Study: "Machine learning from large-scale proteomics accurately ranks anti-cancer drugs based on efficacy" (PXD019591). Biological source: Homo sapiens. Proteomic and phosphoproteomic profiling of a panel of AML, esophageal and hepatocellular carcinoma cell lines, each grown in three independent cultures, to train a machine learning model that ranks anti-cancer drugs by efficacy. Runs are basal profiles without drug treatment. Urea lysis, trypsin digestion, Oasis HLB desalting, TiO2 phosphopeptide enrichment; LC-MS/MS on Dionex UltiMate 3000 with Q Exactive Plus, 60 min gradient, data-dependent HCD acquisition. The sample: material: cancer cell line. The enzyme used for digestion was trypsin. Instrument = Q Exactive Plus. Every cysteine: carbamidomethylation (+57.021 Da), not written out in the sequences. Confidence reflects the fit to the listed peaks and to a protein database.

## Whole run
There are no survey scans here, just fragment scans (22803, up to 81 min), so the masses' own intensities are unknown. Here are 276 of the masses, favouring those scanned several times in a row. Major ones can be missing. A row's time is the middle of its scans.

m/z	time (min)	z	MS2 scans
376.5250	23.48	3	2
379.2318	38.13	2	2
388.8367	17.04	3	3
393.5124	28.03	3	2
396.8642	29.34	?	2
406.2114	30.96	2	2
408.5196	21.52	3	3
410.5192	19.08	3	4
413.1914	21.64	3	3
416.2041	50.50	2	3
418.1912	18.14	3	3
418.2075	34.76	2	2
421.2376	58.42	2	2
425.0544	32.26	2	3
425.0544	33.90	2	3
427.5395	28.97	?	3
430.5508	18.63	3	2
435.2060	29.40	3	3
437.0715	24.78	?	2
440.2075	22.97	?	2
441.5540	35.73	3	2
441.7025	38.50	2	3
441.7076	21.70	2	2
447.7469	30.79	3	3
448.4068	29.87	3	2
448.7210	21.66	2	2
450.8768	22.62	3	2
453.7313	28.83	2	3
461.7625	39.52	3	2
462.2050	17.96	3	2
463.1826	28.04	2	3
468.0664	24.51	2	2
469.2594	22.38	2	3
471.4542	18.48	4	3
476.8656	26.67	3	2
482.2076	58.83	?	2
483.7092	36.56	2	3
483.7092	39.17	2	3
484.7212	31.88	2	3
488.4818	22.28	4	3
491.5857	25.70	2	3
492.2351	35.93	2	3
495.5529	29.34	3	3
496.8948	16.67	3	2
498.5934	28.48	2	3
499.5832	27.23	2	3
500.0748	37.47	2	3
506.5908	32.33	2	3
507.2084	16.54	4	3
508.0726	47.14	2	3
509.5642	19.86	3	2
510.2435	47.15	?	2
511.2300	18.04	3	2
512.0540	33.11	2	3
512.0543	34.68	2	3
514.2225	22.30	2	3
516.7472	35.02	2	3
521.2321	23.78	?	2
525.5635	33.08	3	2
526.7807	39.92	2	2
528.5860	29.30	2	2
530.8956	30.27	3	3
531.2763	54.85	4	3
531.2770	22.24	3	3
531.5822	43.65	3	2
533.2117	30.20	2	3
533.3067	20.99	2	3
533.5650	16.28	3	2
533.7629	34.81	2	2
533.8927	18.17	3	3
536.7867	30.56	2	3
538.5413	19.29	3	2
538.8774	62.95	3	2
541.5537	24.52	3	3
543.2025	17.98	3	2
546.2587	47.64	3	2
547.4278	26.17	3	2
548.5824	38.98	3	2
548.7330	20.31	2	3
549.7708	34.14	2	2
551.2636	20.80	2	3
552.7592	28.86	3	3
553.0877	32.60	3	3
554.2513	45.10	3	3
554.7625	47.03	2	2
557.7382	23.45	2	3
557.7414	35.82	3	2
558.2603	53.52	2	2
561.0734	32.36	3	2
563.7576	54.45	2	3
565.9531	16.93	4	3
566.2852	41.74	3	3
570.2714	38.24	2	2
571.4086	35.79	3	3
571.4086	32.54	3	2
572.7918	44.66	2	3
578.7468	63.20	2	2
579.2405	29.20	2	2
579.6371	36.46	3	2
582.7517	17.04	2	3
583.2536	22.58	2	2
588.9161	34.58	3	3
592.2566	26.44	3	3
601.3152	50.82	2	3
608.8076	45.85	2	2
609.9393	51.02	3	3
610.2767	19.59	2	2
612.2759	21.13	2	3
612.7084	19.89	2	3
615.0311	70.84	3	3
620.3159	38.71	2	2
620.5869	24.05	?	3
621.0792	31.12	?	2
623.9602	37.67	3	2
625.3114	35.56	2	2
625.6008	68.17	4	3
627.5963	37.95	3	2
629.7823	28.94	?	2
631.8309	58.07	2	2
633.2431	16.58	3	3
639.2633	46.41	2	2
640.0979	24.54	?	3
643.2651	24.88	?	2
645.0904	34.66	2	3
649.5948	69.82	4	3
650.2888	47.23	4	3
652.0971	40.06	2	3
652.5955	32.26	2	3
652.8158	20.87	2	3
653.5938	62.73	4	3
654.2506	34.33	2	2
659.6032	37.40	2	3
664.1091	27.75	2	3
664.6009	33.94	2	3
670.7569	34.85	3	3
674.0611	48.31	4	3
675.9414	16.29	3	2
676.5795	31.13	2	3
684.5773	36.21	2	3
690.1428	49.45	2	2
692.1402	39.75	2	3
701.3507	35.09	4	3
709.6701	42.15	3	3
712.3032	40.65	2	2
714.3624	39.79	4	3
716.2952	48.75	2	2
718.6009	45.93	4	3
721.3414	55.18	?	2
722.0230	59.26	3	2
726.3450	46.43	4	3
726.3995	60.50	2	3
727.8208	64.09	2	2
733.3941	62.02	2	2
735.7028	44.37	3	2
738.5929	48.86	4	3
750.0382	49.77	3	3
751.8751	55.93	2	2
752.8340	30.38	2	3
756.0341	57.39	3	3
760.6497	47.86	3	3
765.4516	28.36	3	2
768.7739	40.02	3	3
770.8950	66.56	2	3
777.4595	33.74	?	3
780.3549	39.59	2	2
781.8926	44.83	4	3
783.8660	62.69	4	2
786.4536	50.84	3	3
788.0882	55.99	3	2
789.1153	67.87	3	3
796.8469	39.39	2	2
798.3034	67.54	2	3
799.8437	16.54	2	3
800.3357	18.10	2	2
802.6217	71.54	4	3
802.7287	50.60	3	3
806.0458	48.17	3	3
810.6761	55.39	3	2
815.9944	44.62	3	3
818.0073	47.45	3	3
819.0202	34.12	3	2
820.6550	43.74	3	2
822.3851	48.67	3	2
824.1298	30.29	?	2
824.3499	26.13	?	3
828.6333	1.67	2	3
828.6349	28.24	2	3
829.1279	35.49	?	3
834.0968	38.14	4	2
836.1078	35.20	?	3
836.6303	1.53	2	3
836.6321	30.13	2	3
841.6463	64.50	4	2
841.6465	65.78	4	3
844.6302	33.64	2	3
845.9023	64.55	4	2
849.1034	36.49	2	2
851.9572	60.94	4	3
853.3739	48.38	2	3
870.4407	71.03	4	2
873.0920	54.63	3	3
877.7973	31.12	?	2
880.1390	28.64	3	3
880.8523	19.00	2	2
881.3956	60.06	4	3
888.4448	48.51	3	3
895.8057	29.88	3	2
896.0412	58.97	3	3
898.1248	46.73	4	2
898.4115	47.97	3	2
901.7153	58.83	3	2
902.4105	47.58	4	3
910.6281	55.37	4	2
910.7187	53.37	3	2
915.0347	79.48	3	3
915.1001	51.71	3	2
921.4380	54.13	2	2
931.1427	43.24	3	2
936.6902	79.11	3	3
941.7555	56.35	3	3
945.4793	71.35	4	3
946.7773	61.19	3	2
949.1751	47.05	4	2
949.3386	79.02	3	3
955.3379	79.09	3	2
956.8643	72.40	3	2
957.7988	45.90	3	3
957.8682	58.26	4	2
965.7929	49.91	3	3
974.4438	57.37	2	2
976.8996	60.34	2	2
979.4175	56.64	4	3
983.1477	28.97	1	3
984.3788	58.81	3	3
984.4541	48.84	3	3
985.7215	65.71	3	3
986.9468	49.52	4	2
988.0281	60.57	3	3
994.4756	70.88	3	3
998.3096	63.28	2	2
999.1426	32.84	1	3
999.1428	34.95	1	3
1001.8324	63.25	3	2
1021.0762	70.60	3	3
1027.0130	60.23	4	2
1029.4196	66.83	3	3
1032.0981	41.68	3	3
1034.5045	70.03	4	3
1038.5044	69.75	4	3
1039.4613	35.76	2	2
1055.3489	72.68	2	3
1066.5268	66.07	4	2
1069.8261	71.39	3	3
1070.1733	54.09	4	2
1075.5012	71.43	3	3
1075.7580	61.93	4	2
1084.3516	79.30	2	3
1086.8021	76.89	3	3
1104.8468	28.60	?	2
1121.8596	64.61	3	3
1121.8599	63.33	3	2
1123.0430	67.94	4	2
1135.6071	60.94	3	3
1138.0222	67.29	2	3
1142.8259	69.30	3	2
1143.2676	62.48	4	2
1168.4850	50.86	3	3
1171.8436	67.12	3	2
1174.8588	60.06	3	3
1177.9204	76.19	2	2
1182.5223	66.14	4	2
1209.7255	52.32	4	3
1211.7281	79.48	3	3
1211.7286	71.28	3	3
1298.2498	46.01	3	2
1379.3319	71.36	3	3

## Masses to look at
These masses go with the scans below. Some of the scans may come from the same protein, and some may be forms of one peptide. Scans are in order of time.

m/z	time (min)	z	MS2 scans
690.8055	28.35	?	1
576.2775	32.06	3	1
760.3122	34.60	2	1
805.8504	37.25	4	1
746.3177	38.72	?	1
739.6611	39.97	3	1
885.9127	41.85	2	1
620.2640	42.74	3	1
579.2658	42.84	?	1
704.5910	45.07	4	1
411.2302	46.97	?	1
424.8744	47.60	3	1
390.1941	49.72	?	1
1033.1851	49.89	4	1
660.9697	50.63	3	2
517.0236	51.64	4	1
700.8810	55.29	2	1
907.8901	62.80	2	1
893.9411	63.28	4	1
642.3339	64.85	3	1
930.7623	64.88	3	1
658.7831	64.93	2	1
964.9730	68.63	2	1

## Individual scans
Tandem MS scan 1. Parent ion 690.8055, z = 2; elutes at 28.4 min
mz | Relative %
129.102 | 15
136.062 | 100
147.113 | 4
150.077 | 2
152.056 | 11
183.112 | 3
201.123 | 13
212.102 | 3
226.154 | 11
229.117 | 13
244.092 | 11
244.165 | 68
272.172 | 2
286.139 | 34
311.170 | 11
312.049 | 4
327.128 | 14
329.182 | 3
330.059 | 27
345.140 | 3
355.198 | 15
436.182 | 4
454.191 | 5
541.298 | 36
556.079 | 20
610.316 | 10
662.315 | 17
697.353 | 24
Candidate: IDGATQSS[Phospho]PAEPK
Confidence in the match: probable
Source protein: Leucine-rich repeat flightless-interacting protein 1 (LRRFIP1, Q32MZ4)
Ions assigned:
  244.165 y2
  541.298 y5
  286.139 b3
  697.353 y7-H3PO4
  129.102 y1-H2O
  355.198 y3-H2O
  201.123 a2
  229.117 b2
  226.154 y2-H2O
  244.092 internal-DGA
  610.316 y6-H3PO4
  147.113 y1
  345.140 internal-DGAT

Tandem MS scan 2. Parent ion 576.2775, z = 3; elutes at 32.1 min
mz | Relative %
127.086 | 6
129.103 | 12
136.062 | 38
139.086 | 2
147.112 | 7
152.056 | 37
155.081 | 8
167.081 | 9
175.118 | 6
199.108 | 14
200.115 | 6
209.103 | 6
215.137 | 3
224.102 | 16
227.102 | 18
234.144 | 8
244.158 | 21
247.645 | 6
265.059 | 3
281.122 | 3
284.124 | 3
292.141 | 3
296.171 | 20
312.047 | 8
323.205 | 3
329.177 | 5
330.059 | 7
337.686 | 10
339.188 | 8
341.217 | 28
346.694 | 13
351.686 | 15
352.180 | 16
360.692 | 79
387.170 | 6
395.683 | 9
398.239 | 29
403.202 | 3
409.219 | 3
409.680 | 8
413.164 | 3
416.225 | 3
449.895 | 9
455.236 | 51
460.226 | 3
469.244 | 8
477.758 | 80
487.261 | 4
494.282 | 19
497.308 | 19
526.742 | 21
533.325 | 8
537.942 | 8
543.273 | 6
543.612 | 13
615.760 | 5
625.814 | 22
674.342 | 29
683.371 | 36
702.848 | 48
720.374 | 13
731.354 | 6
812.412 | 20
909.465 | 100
Candidate: unidentified

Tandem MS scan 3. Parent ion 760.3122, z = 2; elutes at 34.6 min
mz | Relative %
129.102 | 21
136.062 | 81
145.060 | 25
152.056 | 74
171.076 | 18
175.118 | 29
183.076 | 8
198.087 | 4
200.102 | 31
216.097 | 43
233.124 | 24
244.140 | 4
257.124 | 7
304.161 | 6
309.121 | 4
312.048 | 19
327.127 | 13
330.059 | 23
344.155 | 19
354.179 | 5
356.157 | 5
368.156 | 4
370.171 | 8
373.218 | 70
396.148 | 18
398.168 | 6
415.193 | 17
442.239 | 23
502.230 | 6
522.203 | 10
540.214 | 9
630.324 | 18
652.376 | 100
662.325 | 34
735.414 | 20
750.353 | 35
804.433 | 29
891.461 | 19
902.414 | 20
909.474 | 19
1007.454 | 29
Candidate: SGAQAS[Phospho]STPLS[Phospho]PTR
Confidence in the match: uncertain
Competing matches: SGAQASST[Phospho]PLS[Phospho]PTR, outside chance; SGAQASS[Phospho]TPLS[Phospho]PTR, outside chance
Source protein: Prelamin-A/C (LMNA, P02545)
Ions assigned (top candidate):
  652.376 y6-H3PO4
  373.218 y3
  216.097 b3
  750.353 y6
  200.102 internal-AQ
  175.118 y1
  1007.454 y9-H3PO4
  145.060 b2
  442.239 y4-H3PO4
  344.155 b4
  415.193 b5
  327.127 b4-NH3
  522.203 y4-H2O
  540.214 y4
  257.124 internal-GAQ
  398.168 b5-NH3
  198.087 b3-H2O

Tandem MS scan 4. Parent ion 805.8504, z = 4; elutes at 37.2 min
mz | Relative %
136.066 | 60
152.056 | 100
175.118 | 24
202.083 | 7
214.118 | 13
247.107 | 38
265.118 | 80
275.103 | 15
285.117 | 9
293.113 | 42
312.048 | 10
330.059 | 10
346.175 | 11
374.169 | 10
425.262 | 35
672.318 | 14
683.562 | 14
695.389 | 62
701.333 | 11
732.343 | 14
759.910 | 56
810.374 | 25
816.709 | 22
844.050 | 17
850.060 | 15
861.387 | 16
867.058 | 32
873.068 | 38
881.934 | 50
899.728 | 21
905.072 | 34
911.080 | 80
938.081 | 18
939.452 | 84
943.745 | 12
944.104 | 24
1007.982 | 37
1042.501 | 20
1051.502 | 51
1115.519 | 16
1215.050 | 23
Candidate: EYVNSTS[Phospho]EESHDEDEIRPVQQQDLHR
Confidence in the match: uncertain
Competing matches: EYVNSTSEES[Phospho]HDEDEIRPVQQQDLHR, outside chance; EYVNS[Phospho]TSEESHDEDEIRPVQQQDLHR, outside chance; EYVNST[Phospho]SEESHDEDEIRPVQQQDLHR, outside chance
Source protein: Outer mitochondrial transmembrane helix translocase (ATAD1, Q8NBU5)
Ions assigned (top candidate):
  939.452 y15(2+)
  265.118 a2
  695.389 y11(2+)
  759.910 y12(2+)
  1051.502 y17(2+)
  881.934 y14(2+)
  293.113 b2
  1007.982 y16(2+)
  425.262 y3
  175.118 y1
  1215.050 y20-H3PO4(2+)
  1042.501 y17-H2O(2+)
  275.103 b2-H2O
  672.318 y16(3+)
  214.118 internal-VN
  943.745 y23(3+)
  701.333 y17(3+)
  374.169 b3-H2O
  202.083 internal-NS

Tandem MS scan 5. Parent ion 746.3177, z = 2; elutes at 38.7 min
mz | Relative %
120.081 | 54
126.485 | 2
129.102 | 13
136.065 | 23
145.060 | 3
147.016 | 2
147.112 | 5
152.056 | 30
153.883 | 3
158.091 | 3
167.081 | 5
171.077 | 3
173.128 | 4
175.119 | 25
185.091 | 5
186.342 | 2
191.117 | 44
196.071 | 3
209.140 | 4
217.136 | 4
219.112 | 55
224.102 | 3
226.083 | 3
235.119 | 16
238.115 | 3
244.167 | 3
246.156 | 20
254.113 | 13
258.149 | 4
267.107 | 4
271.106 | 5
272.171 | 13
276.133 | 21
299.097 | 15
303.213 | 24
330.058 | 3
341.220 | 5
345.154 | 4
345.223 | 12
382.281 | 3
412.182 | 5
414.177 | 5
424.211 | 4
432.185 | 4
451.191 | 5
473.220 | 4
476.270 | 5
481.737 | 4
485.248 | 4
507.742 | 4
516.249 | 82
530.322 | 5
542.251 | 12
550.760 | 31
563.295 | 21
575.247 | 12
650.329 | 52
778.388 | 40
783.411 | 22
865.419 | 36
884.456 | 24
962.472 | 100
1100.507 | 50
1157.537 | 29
Candidate: FAGSS[Phospho]PSQSSMVAR
Confidence in the match: probable
Competing matches: FAGS[Phospho]SPSQSSMVAR, outside chance
Source protein: Interleukin-1 receptor-associated kinase 1 (IRAK1, P51617)
Ions assigned (top candidate):
  962.472 y9
  516.249 y10-H3PO4(2+)
  219.112 b2
  120.081 imm. F
  650.329 y6
  191.117 a2
  778.388 y7
  865.419 y8
  175.119 y1
  563.295 y5
  276.133 b3
  246.156 y2
  345.223 y3
  185.091 internal-PS
  167.081 internal-PS-H2O
  481.737 y9(2+)
  345.154 b4-H2O
  424.211 y8-H2O(2+)
  432.185 b5-H3PO4
  145.060 internal-GS
  158.091 y1-NH3

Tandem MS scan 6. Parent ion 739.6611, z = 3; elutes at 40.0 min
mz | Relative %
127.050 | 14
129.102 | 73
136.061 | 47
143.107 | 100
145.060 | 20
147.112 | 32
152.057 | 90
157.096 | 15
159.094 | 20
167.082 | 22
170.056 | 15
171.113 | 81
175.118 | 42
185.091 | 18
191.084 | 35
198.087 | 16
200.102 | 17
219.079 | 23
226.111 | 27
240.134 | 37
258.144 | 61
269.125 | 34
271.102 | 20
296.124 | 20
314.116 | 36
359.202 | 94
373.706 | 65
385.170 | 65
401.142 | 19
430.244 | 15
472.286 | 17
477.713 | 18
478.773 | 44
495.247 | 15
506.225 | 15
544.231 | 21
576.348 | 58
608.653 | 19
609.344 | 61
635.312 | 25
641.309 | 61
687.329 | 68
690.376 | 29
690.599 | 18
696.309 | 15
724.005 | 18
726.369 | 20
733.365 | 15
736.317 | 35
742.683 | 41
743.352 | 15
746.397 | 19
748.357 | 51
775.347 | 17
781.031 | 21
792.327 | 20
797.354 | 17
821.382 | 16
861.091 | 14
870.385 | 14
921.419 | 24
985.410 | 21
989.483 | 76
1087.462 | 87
Candidate: VASMAQSAPSEAPSCS[Phospho]PFGKK
Confidence in the match: probable
Source protein: 55 kDa erythrocyte membrane protein (MPP1, Q00013)
Ions assigned:
  1087.462 y9
  171.113 b2
  989.483 y9-H3PO4
  129.102 y1-H2O
  687.329 y13-H3PO4(2+)
  385.170 internal-APSE
  258.144 b3
  576.348 y5
  240.134 b3-H2O
  736.317 y13(2+)
  147.112 y1
  544.231 y9(2+)
  495.247 y9-H3PO4(2+)
  430.244 internal-PFGK
  743.352 y6
  870.385 y16-H2O(2+)

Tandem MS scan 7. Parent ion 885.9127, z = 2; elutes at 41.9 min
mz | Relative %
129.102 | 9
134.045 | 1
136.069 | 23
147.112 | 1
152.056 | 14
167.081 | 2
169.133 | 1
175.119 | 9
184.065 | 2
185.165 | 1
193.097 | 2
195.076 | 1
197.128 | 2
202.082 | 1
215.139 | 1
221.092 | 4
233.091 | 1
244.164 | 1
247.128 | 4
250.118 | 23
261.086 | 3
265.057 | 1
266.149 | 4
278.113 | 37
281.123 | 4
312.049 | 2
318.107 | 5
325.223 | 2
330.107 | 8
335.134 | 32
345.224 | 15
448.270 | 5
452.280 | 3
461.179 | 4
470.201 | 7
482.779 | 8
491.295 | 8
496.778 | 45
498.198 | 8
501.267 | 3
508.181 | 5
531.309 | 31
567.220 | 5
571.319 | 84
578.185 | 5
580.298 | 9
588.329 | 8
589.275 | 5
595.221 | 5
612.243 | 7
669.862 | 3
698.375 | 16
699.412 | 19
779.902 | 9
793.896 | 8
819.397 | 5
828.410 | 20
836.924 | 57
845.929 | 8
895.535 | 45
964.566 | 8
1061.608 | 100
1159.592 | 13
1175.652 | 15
Candidate: NYGYNPS[Phospho]PVKPEGLR
Confidence in the match: secure
Source protein: Histone-lysine N-methyltransferase SETDB1 (SETDB1, Q15047)
Ions assigned:
  1061.608 y10-H3PO4
  571.319 y5
  836.924 p-H3PO4(2+)
  895.535 y8
  278.113 b2
  335.134 b3
  531.309 y10-H3PO4(2+)
  250.118 a2
  699.412 y6
  698.375 y13-H3PO4(2+)
  1175.652 y11-H3PO4
  345.224 y3
  1159.592 y10
  580.298 y10(2+)
  175.119 y1
  779.902 y14-H3PO4(2+)
  482.779 y9-H3PO4(2+)
  588.329 y11-H3PO4(2+)
  498.198 b4
  470.201 a4
  612.243 b5
  448.270 y8(2+)
  589.275 internal-PS[Phospho]PVK
  318.107 b3-NH3
  461.179 internal-PS[Phospho]PV
  221.092 internal-YG
  261.086 b2-NH3
  669.862 y12-H3PO4(2+)
  325.223 internal-PVK
  193.097 internal-YG-CO
  197.128 internal-PV
  169.133 internal-PV-CO
  265.057 internal-PS[Phospho]

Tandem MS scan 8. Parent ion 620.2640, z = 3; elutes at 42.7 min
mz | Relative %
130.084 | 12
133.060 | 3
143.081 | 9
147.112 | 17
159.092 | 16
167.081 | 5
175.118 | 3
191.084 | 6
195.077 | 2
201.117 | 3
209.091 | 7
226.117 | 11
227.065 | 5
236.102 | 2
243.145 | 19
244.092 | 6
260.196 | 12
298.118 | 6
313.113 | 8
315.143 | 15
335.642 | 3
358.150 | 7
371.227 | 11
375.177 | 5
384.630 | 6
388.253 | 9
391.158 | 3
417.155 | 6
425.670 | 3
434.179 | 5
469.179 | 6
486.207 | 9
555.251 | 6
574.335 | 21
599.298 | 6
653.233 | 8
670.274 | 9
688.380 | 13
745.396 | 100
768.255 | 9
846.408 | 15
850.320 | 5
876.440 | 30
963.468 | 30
Candidate: NKS[Phospho]NEDQSMGNWQIK
Confidence in the match: secure
Source protein: Prelamin-A/C (LMNA, P02545)
Ions assigned:
  745.396 y6
  876.440 y7
  963.468 y8
  574.335 y4
  243.145 b2
  147.112 y1
  159.092 imm. W
  315.143 internal-WQ
  688.380 y5
  260.196 y2
  226.117 b2-NH3
  371.227 y3-NH3
  486.207 internal-GNWQ
  670.274 b6-H3PO4
  768.255 b6
  388.253 y3
  653.233 b5
  358.150 internal-GNW
  244.092 internal-NE
  555.251 b5-H3PO4
  384.630 b6(2+)
  335.642 b6-H3PO4(2+)

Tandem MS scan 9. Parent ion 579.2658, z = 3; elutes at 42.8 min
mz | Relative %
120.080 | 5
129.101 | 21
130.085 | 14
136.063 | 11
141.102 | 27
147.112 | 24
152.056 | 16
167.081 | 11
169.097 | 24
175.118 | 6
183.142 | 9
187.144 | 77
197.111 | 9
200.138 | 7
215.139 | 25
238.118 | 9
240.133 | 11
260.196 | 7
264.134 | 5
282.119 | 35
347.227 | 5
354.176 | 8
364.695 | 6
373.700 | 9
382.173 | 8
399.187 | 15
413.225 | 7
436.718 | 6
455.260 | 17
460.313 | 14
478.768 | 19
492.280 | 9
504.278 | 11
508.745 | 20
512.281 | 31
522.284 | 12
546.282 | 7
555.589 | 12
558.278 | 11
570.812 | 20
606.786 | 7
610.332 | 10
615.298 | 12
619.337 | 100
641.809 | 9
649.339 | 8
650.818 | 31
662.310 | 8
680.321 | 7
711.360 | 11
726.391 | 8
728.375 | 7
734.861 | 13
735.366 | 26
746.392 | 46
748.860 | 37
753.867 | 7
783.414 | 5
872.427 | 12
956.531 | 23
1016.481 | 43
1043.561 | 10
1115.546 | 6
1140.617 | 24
Candidate: APS[Phospho]VANVGSHCDLSLK isolated at M+1
Confidence in the match: probable
Source protein: Filamin-A (FLNA, P21333)
Ions assigned:
  1016.481 y9
  282.119 internal-GSH
  650.818 y12(2+)
  141.102 a2
  735.366 y6
  169.097 b2
  147.112 y1
  129.101 y1-H2O
  508.745 y9(2+)
  460.313 y4
  130.085 y1-NH3
  734.861 y14-H3PO4(2+)
  872.427 y7
  615.298 y11(2+)
  558.278 y10(2+)
  238.118 b3-H3PO4
  641.809 y12-H2O(2+)
  606.786 y11-NH3(2+)
  260.196 y2
  1115.546 y10
  436.718 y7(2+)
  347.227 y3

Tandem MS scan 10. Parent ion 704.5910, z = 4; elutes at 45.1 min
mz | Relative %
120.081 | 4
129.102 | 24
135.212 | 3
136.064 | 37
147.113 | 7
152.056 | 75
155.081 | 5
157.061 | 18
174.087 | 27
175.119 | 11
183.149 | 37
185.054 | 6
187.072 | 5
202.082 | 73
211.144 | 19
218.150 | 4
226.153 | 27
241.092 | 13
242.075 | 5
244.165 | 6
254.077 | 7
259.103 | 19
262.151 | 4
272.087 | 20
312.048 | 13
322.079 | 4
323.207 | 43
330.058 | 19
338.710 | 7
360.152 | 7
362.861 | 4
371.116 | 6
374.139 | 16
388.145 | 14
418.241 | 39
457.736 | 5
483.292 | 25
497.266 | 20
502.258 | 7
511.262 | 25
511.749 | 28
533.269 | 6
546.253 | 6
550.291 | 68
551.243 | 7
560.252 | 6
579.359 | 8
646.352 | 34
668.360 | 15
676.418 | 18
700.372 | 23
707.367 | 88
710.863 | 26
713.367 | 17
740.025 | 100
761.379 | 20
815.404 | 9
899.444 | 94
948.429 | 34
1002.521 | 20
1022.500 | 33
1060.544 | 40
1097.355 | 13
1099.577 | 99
Candidate: NSGEPLPPKPGPGS[Phospho]PSHPGALDLDGVSR
Confidence in the match: secure
Source protein: SH3 and PX domain-containing protein 2B (SH3PXD2B, A1X283)
Ions assigned:
  740.025 y22(3+)
  1099.577 y11
  899.444 y19-H3PO4(2+)
  202.082 b2
  550.291 y11(2+)
  323.207 internal-PPK
  1060.544 y22-H3PO4(2+)
  418.241 y4
  183.149 internal-PL-CO
  948.429 y19(2+)
  646.352 y6
  226.153 internal-PK
  174.087 a2
  710.863 y14(2+)
  1002.521 y10
  761.379 y7
  259.103 b3
  211.144 internal-PL
  388.145 b4
  241.092 b3-H2O
  175.119 y1
  360.152 a4
  533.269 y5
  371.116 b4-NH3
  185.054 b2-NH3
  187.072 internal-GE
  242.075 b3-NH3
  155.081 internal-PG
  262.151 y2
  322.079 internal-PGS[Phospho]

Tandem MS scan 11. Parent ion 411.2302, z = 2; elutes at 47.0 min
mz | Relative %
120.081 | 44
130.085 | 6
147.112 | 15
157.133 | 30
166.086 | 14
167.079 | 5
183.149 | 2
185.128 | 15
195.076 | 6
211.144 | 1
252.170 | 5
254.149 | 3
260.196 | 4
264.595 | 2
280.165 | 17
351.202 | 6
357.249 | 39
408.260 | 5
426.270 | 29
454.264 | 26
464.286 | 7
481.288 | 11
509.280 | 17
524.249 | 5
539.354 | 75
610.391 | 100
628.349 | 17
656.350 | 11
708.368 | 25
Candidate: IAIS[Phospho]PLK
Confidence in the match: secure
Source protein: Protein lin-54 homolog (LIN54, Q6MZP7)
Ions assigned:
  610.391 y6-H3PO4
  539.354 y5-H3PO4
  357.249 y3
  157.133 a2
  426.270 y4-H3PO4
  708.368 y6
  185.128 b2
  147.112 y1
  464.286 b5-H3PO4
  130.085 y1-NH3
  524.249 y4
  260.196 y2
  183.149 internal-PL-CO
  211.144 internal-PL

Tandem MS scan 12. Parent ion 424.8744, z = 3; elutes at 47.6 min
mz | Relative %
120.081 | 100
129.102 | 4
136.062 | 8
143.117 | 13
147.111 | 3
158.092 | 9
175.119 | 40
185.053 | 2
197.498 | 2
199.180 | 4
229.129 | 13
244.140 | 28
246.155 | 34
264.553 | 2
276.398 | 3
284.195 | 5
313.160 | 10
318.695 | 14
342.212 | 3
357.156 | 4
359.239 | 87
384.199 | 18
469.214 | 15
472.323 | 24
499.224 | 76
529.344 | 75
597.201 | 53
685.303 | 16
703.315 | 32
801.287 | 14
Candidate: RSS[Phospho]ADFGLLAR
Confidence in the match: probable
Competing matches: RS[Phospho]SADFGLLAR, outside chance
Source protein: Exocyst complex component 3-like protein 2 (EXOC3L2, Q2M3D2)
Ions assigned (top candidate):
  120.081 imm. F
  359.239 y3
  499.224 b5-H3PO4
  529.344 y5
  597.201 b5
  175.119 y1
  246.155 y2
  703.315 b7-H3PO4
  244.140 b2
  472.323 y4
  384.199 b4-H3PO4
  801.287 b7
  229.129 y2-NH3
  313.160 b3-H3PO4
  158.092 y1-NH3
  284.195 internal-GLL
  342.212 y3-NH3

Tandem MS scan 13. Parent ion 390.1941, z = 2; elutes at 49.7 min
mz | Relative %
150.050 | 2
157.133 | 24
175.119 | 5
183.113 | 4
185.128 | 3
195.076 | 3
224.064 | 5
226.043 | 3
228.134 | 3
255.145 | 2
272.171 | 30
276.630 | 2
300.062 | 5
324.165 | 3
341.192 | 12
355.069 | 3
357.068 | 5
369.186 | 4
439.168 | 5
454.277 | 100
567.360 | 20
Candidate: AVLGS[Phospho]PR
Confidence in the match: uncertain
Source protein: Brevican core protein (BCAN, Q96GW7), if the peptide is right
Ions assigned:
  272.171 y2
  341.192 y3-H3PO4
  175.119 y1
  439.168 y3
  255.145 y2-NH3

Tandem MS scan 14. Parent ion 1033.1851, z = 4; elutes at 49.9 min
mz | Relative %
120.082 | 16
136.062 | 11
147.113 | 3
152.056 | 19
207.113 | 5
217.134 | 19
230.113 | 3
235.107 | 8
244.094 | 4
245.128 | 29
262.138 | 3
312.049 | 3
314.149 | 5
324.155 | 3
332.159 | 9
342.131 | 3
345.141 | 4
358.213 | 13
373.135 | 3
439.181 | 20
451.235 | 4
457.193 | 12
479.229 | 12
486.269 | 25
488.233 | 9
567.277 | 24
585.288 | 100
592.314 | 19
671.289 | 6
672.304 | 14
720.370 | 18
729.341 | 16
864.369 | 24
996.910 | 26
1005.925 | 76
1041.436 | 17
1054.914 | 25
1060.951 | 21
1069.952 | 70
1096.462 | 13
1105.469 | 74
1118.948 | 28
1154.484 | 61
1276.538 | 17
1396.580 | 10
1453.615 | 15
Candidate: FSPFLQTAEDNTQDEVAGAPADHHGPS[Phospho]DEEQGSPPEDK
Confidence in the match: favoured
Competing matches: FSPFLQTAEDNTQDEVAGAPADHHGPSDEEQGS[Phospho]PPEDK, outside chance
Source protein: Ras-responsive element-binding protein 1 (RREB1, Q92766)
Ions assigned (top candidate):
  585.288 y5
  1005.925 y19-H3PO4(2+)
  1105.469 y22-H3PO4(2+)
  1069.952 y21-H3PO4(2+)
  245.128 internal-PF
  1118.948 y21(2+)
  1054.914 y19(2+)
  486.269 internal-PFLQ
  567.277 y5-H2O
  864.369 y16-H3PO4(2+)
  439.181 internal-PPED
  592.314 b5
  217.134 internal-PF-CO
  720.370 b6
  1041.436 y20-H3PO4(2+)
  120.082 imm. F
  729.341 y7
  1453.615 y14-H3PO4
  358.213 internal-PFL
  479.229 b4
  1396.580 y13-H3PO4
  332.159 b3
  488.233 y4
  235.107 b2
  314.149 b3-H2O
  207.113 a2
  451.235 a4
  345.141 internal-TQD
  244.094 internal-QD
  324.155 internal-PPE
  373.135 internal-QDE
  147.113 y1
  262.138 y2
  230.113 internal-QT
  342.131 internal-PED

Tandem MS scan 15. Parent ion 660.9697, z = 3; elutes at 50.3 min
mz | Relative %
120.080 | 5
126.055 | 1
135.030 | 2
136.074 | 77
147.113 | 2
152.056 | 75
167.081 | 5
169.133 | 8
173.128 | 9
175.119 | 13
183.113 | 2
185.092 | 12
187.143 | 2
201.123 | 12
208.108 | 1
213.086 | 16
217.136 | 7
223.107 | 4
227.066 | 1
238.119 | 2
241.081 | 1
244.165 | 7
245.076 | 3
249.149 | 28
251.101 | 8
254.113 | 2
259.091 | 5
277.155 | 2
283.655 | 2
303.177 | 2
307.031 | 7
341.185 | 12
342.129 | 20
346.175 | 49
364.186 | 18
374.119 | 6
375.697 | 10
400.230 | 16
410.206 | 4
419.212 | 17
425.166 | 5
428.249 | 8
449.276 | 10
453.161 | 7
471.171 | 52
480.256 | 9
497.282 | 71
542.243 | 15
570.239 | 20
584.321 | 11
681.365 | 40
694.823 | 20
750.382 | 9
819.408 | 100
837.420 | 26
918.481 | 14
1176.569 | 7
Candidate: ISYIPDEEVSS[Phospho]PSPPQR
Confidence in the match: probable
Source protein: Insulin-like growth factor 2 mRNA-binding protein 2 (IGF2BP2, Q9Y6M1)
Ions assigned:
  136.074 imm. Y
  497.282 y4
  471.171 internal-PDEE
  346.175 b3-H2O
  681.365 y6
  837.420 y8-H3PO4
  342.129 internal-PDE
  570.239 internal-PDEEV
  364.186 b3
  419.212 y8-H3PO4(2+)
  400.230 y3
  213.086 internal-PD
  175.119 y1
  201.123 b2
  185.092 internal-PS
  341.185 y6(2+)
  584.321 y5
  375.697 y7-H3PO4(2+)
  173.128 a2
  750.382 y7-H3PO4
  480.256 y4-NH3
  251.101 internal-SY
  374.119 internal-DEE
  167.081 internal-PS-H2O
  259.091 internal-EE
  223.107 internal-SY-CO
  245.076 internal-DE
  183.113 b2-H2O
  303.177 y2
  277.155 internal-YI
  283.655 y5-H2O(2+)
  241.081 internal-EE-H2O
  227.066 internal-DE-H2O

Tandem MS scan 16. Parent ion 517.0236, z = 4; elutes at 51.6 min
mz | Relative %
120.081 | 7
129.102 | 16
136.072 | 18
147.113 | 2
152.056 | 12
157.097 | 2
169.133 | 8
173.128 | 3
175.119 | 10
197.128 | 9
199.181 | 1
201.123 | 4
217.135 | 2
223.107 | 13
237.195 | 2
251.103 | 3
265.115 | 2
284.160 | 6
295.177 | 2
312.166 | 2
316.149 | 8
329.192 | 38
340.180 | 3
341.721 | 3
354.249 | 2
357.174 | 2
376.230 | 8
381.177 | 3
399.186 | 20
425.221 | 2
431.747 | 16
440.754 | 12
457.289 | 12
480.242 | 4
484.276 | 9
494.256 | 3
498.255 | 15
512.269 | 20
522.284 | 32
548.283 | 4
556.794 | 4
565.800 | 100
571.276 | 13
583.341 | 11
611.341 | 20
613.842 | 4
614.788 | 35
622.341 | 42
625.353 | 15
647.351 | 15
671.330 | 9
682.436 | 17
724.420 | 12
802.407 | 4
Candidate: VPVSDLLLSYES[Phospho]PKKPGR
Confidence in the match: secure
Source protein: Tubulin-specific chaperone E (TBCE, Q15813)
Ions assigned:
  565.800 y10-H3PO4(2+)
  622.341 y11-H3PO4(2+)
  329.192 y3
  614.788 y10(2+)
  522.284 y9-H3PO4(2+)
  512.269 internal-PVSDL
  611.341 b6
  399.186 internal-PVSD
  682.436 y6
  498.255 b5
  625.353 internal-PVSDLL
  571.276 y9(2+)
  223.107 internal-SY-CO
  457.289 y4
  724.420 b7
  440.754 y8-H3PO4(2+)
  583.341 a6
  175.119 y1
  671.330 y11(2+)
  197.128 b2
  376.230 y7-H3PO4(2+)
  169.133 a2
  316.149 internal-SDL
  284.160 internal-PVS
  480.242 b5-H2O
  201.123 internal-LS
  251.103 internal-SY
  173.128 internal-LS-CO
  341.721 y6(2+)
  425.221 y7(2+)
  354.249 internal-PKK
  312.166 y3-NH3

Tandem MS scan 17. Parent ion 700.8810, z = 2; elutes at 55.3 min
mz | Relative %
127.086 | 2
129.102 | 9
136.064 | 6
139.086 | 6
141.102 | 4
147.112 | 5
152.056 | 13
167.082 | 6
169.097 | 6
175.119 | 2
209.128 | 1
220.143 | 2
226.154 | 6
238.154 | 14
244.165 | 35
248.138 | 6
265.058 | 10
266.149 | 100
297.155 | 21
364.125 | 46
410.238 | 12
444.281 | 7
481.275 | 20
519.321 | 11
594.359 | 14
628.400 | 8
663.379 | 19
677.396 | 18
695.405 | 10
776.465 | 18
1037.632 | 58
Candidate: S[Phospho]PVPAQIAITVPK
Confidence in the match: secure
Source protein: Eukaryotic translation initiation factor 4 gamma 3 (EIF4G3, O43432)
Ions assigned:
  266.149 b3-H3PO4
  1037.632 y10
  364.125 b3
  244.165 y2
  297.155 internal-PAQ
  481.275 internal-PAQIA
  594.359 internal-PAQIAI
  410.238 internal-PAQI
  519.321 y10(2+)
  265.058 b2
  129.102 y1-H2O
  628.400 y6
  444.281 y4
  169.097 internal-PA
  226.154 y2-H2O
  167.082 b2-H3PO4
  147.112 y1
  141.102 internal-PA-CO

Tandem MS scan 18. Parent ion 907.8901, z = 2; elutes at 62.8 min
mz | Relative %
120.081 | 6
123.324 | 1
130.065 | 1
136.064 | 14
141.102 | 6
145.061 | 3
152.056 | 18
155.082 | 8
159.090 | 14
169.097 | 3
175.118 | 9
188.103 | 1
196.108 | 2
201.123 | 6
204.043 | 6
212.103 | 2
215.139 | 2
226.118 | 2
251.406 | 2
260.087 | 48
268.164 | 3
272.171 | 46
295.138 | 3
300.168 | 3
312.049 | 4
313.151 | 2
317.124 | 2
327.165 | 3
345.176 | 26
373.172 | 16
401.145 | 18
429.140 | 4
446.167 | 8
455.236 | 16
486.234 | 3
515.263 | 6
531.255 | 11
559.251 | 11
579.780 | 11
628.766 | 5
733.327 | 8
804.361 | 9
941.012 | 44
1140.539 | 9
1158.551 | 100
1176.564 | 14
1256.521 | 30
Candidate: SGDIWPGLSAYDNS[Phospho]PR
Confidence in the match: probable
Source protein: Bcl-2-associated transcription factor 1 (BCLAF1, Q9NYF8)
Ions assigned:
  1158.551 y11-H3PO4
  260.087 b3
  272.171 y2
  1256.521 y11
  345.176 a4
  455.236 y4-H3PO4
  373.172 b4
  159.090 imm. W
  531.255 y10-H3PO4(2+)
  559.251 b5
  579.780 y11-H3PO4(2+)
  175.118 y1
  804.361 y7-H3PO4
  155.082 internal-PG
  733.327 y6-H3PO4
  201.123 internal-LS
  628.766 y11(2+)
  268.164 internal-PGL
  300.168 internal-IW
  145.061 b2

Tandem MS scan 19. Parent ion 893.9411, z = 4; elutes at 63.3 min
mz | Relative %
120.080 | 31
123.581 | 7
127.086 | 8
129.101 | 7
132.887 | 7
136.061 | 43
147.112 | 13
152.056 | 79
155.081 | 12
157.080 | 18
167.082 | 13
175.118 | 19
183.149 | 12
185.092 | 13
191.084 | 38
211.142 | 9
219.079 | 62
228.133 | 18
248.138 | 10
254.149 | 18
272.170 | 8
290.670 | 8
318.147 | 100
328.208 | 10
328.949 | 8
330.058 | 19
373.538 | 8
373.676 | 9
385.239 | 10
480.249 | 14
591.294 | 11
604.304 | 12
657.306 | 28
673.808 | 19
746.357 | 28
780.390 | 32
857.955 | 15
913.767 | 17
Candidate: M[Oxidation]AVQFELEDLNLRPDPEPLLTEM[Oxidation]IHEAAYR
Confidence in the match: uncertain
Source protein: Mitochondrial-processing peptidase subunit alpha (PMPCA, Q10713), if the peptide is right
Ions assigned:
  318.147 b3
  219.079 b2
  191.084 a2
  780.390 y13(2+)
  120.080 imm. F
  746.357 y6
  175.118 y1
  228.133 internal-VQ
  254.149 b3-CH4SO
  480.249 y4
  183.149 internal-PL-CO
  155.081 b2-CH4SO
  591.294 y5-H2O
  211.142 internal-PL
  373.676 y6(2+)

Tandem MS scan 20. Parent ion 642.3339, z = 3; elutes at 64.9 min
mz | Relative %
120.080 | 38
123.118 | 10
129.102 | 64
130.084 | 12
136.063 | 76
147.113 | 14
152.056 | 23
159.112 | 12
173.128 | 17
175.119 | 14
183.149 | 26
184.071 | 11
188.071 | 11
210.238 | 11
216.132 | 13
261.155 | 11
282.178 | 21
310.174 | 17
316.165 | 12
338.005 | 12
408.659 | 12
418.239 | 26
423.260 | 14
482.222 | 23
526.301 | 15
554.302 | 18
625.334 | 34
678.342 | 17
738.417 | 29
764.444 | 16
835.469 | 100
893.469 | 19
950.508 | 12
Candidate: VSKPVS[Phospho]PSLDPLAMLYK
Confidence in the match: favoured
Competing matches: VSKPVSPS[Phospho]LDPLAMLYK, outside chance; VS[Phospho]KPVSPSLDPLAMLYK, outside chance
Source protein: Teashirt homolog 1 (TSHZ1, Q6ZSZ6)
Ions assigned (top candidate):
  835.469 y7
  129.102 y1-H2O
  625.334 y5
  738.417 y6
  418.239 y7(2+)
  282.178 internal-PLA
  554.302 y4
  310.174 y2
  526.301 internal-PLAML
  147.113 y1
  423.260 y3
  316.165 internal-LAM
  130.084 y1-NH3
  159.112 a2

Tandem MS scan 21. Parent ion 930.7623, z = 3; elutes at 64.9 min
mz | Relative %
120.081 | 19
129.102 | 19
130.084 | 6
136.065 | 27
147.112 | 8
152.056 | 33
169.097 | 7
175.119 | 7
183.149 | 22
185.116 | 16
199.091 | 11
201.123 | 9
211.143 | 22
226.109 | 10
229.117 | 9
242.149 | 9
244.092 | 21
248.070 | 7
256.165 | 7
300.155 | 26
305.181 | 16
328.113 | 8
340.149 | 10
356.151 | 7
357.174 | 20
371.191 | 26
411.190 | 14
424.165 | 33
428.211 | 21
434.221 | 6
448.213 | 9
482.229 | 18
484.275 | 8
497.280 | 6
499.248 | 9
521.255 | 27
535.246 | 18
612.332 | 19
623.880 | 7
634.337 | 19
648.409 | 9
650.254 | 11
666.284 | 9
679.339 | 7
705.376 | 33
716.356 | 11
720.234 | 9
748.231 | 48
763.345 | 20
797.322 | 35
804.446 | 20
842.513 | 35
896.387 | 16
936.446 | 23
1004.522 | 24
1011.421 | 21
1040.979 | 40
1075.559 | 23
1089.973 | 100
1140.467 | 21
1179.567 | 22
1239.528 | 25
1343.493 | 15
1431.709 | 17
Candidate: ALQDLAPPCS[Phospho]PEPAGMAAEVALSESAK
Confidence in the match: secure
Source protein: Teashirt homolog 1 (TSHZ1, Q6ZSZ6)
Ions assigned:
  1089.973 y21(2+)
  748.231 internal-PPCS[Phospho]PE
  1040.979 y21-H3PO4(2+)
  705.376 y7
  521.255 y5
  300.155 internal-DLA
  371.191 internal-AAEV
  1004.522 y10
  1075.559 y11
  428.211 b4
  804.446 y8
  357.174 internal-LQD
  612.332 b6
  129.102 y1-H2O
  634.337 y6
  1431.709 y15
  305.181 y3
  411.190 b4-NH3
  716.356 y15(2+)
  201.123 y2-NH3
  147.112 y1
  130.084 y1-NH3
  434.221 y4

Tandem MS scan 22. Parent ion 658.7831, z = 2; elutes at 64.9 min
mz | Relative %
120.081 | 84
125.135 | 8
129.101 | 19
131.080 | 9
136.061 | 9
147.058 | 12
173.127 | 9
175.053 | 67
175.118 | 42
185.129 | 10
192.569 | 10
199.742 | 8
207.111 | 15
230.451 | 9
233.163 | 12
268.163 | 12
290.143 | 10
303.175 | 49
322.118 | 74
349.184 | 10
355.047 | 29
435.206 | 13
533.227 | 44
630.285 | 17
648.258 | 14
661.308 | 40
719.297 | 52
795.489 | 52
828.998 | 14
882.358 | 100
Candidate: [Carbamyl]-MFLYADNEDR
Confidence in the match: probable
Source protein: Vacuolar protein sorting-associated protein VTA1 homolog (VTA1, Q9NP79)
Ions assigned:
  882.358 y7
  120.081 imm. F
  322.118 b2
  175.053 b1
  719.297 y6
  533.227 y4
  175.118 y1
  648.258 y5
  435.206 b3
  147.058 a1
  290.143 y2

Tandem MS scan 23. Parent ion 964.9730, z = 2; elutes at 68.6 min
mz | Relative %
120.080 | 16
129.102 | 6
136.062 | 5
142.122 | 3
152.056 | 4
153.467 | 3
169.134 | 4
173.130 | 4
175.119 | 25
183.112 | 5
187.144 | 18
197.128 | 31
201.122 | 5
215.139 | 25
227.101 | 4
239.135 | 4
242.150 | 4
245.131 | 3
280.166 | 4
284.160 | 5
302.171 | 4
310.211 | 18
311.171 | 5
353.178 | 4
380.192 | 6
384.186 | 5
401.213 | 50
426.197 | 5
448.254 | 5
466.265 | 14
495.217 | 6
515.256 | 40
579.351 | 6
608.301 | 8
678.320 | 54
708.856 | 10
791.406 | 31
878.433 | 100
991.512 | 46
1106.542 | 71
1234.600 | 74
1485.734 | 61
Candidate: ITIS[Phospho]SLQDLSIYNPER
Confidence in the match: favoured
Competing matches: ITISS[Phospho]LQDLSIYNPER, outside chance
Source protein: Insulin-like growth factor 2 mRNA-binding protein 2 (IGF2BP2, Q9Y6M1)
Ions assigned (top candidate):
  878.433 y7
  1234.600 y10
  1106.542 y9
  678.320 y5
  401.213 y3
  991.512 y8
  515.256 y4
  791.406 y6
  197.128 b2-H2O
  175.119 y1
  215.139 b2
  187.144 a2
  310.211 b3-H2O
  708.856 y12-H2O(2+)
  495.217 b4
  384.186 y3-NH3
  201.122 internal-SL
  183.112 internal-SL-H2O
  242.150 internal-LQ
  227.101 internal-PE
  173.130 internal-SL-CO

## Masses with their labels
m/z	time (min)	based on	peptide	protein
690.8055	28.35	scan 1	IDGATQSS[Phospho]PAEPK	LRRFIP1
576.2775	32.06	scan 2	unknown	-
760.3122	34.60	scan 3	SGAQAS[Phospho]STPLS[Phospho]PTR (site uncertain)	LMNA
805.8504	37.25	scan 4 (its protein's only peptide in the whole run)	EYVNSTS[Phospho]EESHDEDEIRPVQQQDLHR (site uncertain)	ATAD1 (rests on one peptide)
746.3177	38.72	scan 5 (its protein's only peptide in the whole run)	FAGSS[Phospho]PSQSSMVAR (site uncertain)	IRAK1 (rests on one peptide)
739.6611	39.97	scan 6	VASMAQSAPSEAPSCS[Phospho]PFGKK	MPP1
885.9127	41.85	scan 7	NYGYNPS[Phospho]PVKPEGLR	SETDB1
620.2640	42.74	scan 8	NKS[Phospho]NEDQSMGNWQIK	LMNA
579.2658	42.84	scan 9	APS[Phospho]VANVGSHCDLSLK isolated at M+1	FLNA
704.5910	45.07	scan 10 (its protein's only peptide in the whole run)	NSGEPLPPKPGPGS[Phospho]PSHPGALDLDGVSR	SH3PXD2B (rests on one peptide)
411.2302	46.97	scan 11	IAIS[Phospho]PLK	LIN54
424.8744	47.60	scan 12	RSS[Phospho]ADFGLLAR (site uncertain)	EXOC3L2
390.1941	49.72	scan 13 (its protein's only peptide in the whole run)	AVLGS[Phospho]PR (uncertain)	BCAN, if the peptide is right (rests on one peptide)
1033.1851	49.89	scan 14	FSPFLQTAEDNTQDEVAGAPADHHGPS[Phospho]DEEQGSPPEDK (site uncertain)	RREB1
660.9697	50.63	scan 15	ISYIPDEEVSS[Phospho]PSPPQR	IGF2BP2
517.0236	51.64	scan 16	VPVSDLLLSYES[Phospho]PKKPGR	TBCE
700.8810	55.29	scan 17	S[Phospho]PVPAQIAITVPK	EIF4G3
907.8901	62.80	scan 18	SGDIWPGLSAYDNS[Phospho]PR	BCLAF1
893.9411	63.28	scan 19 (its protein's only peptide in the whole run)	M[Oxidation]AVQFELEDLNLRPDPEPLLTEM[Oxidation]IHEAAYR (uncertain)	PMPCA, if the peptide is right (rests on one peptide)
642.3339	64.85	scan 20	VSKPVS[Phospho]PSLDPLAMLYK (site uncertain)	TSHZ1
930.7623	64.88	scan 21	ALQDLAPPCS[Phospho]PEPAGMAAEVALSESAK	TSHZ1
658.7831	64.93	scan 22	[Carbamyl]-MFLYADNEDR	VTA1
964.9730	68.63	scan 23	ITIS[Phospho]SLQDLSIYNPER (site uncertain)	IGF2BP2

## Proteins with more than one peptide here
- Scans 3 and 8: 2 peptides of Prelamin-A/C (LMNA, P02545). These scans cover residues 12-25 and 456-470 of its 664 residues.
- Scans 15 and 23: 2 peptides of Insulin-like growth factor 2 mRNA-binding protein 2 (IGF2BP2, Q9Y6M1). These scans cover residues 152-168 and 308-323 of its 599 residues.
- Scans 20 and 21: 2 peptides of Teashirt homolog 1 (TSHZ1, Q6ZSZ6). These scans cover residues 355-381 and 760-776 of its 1077 residues.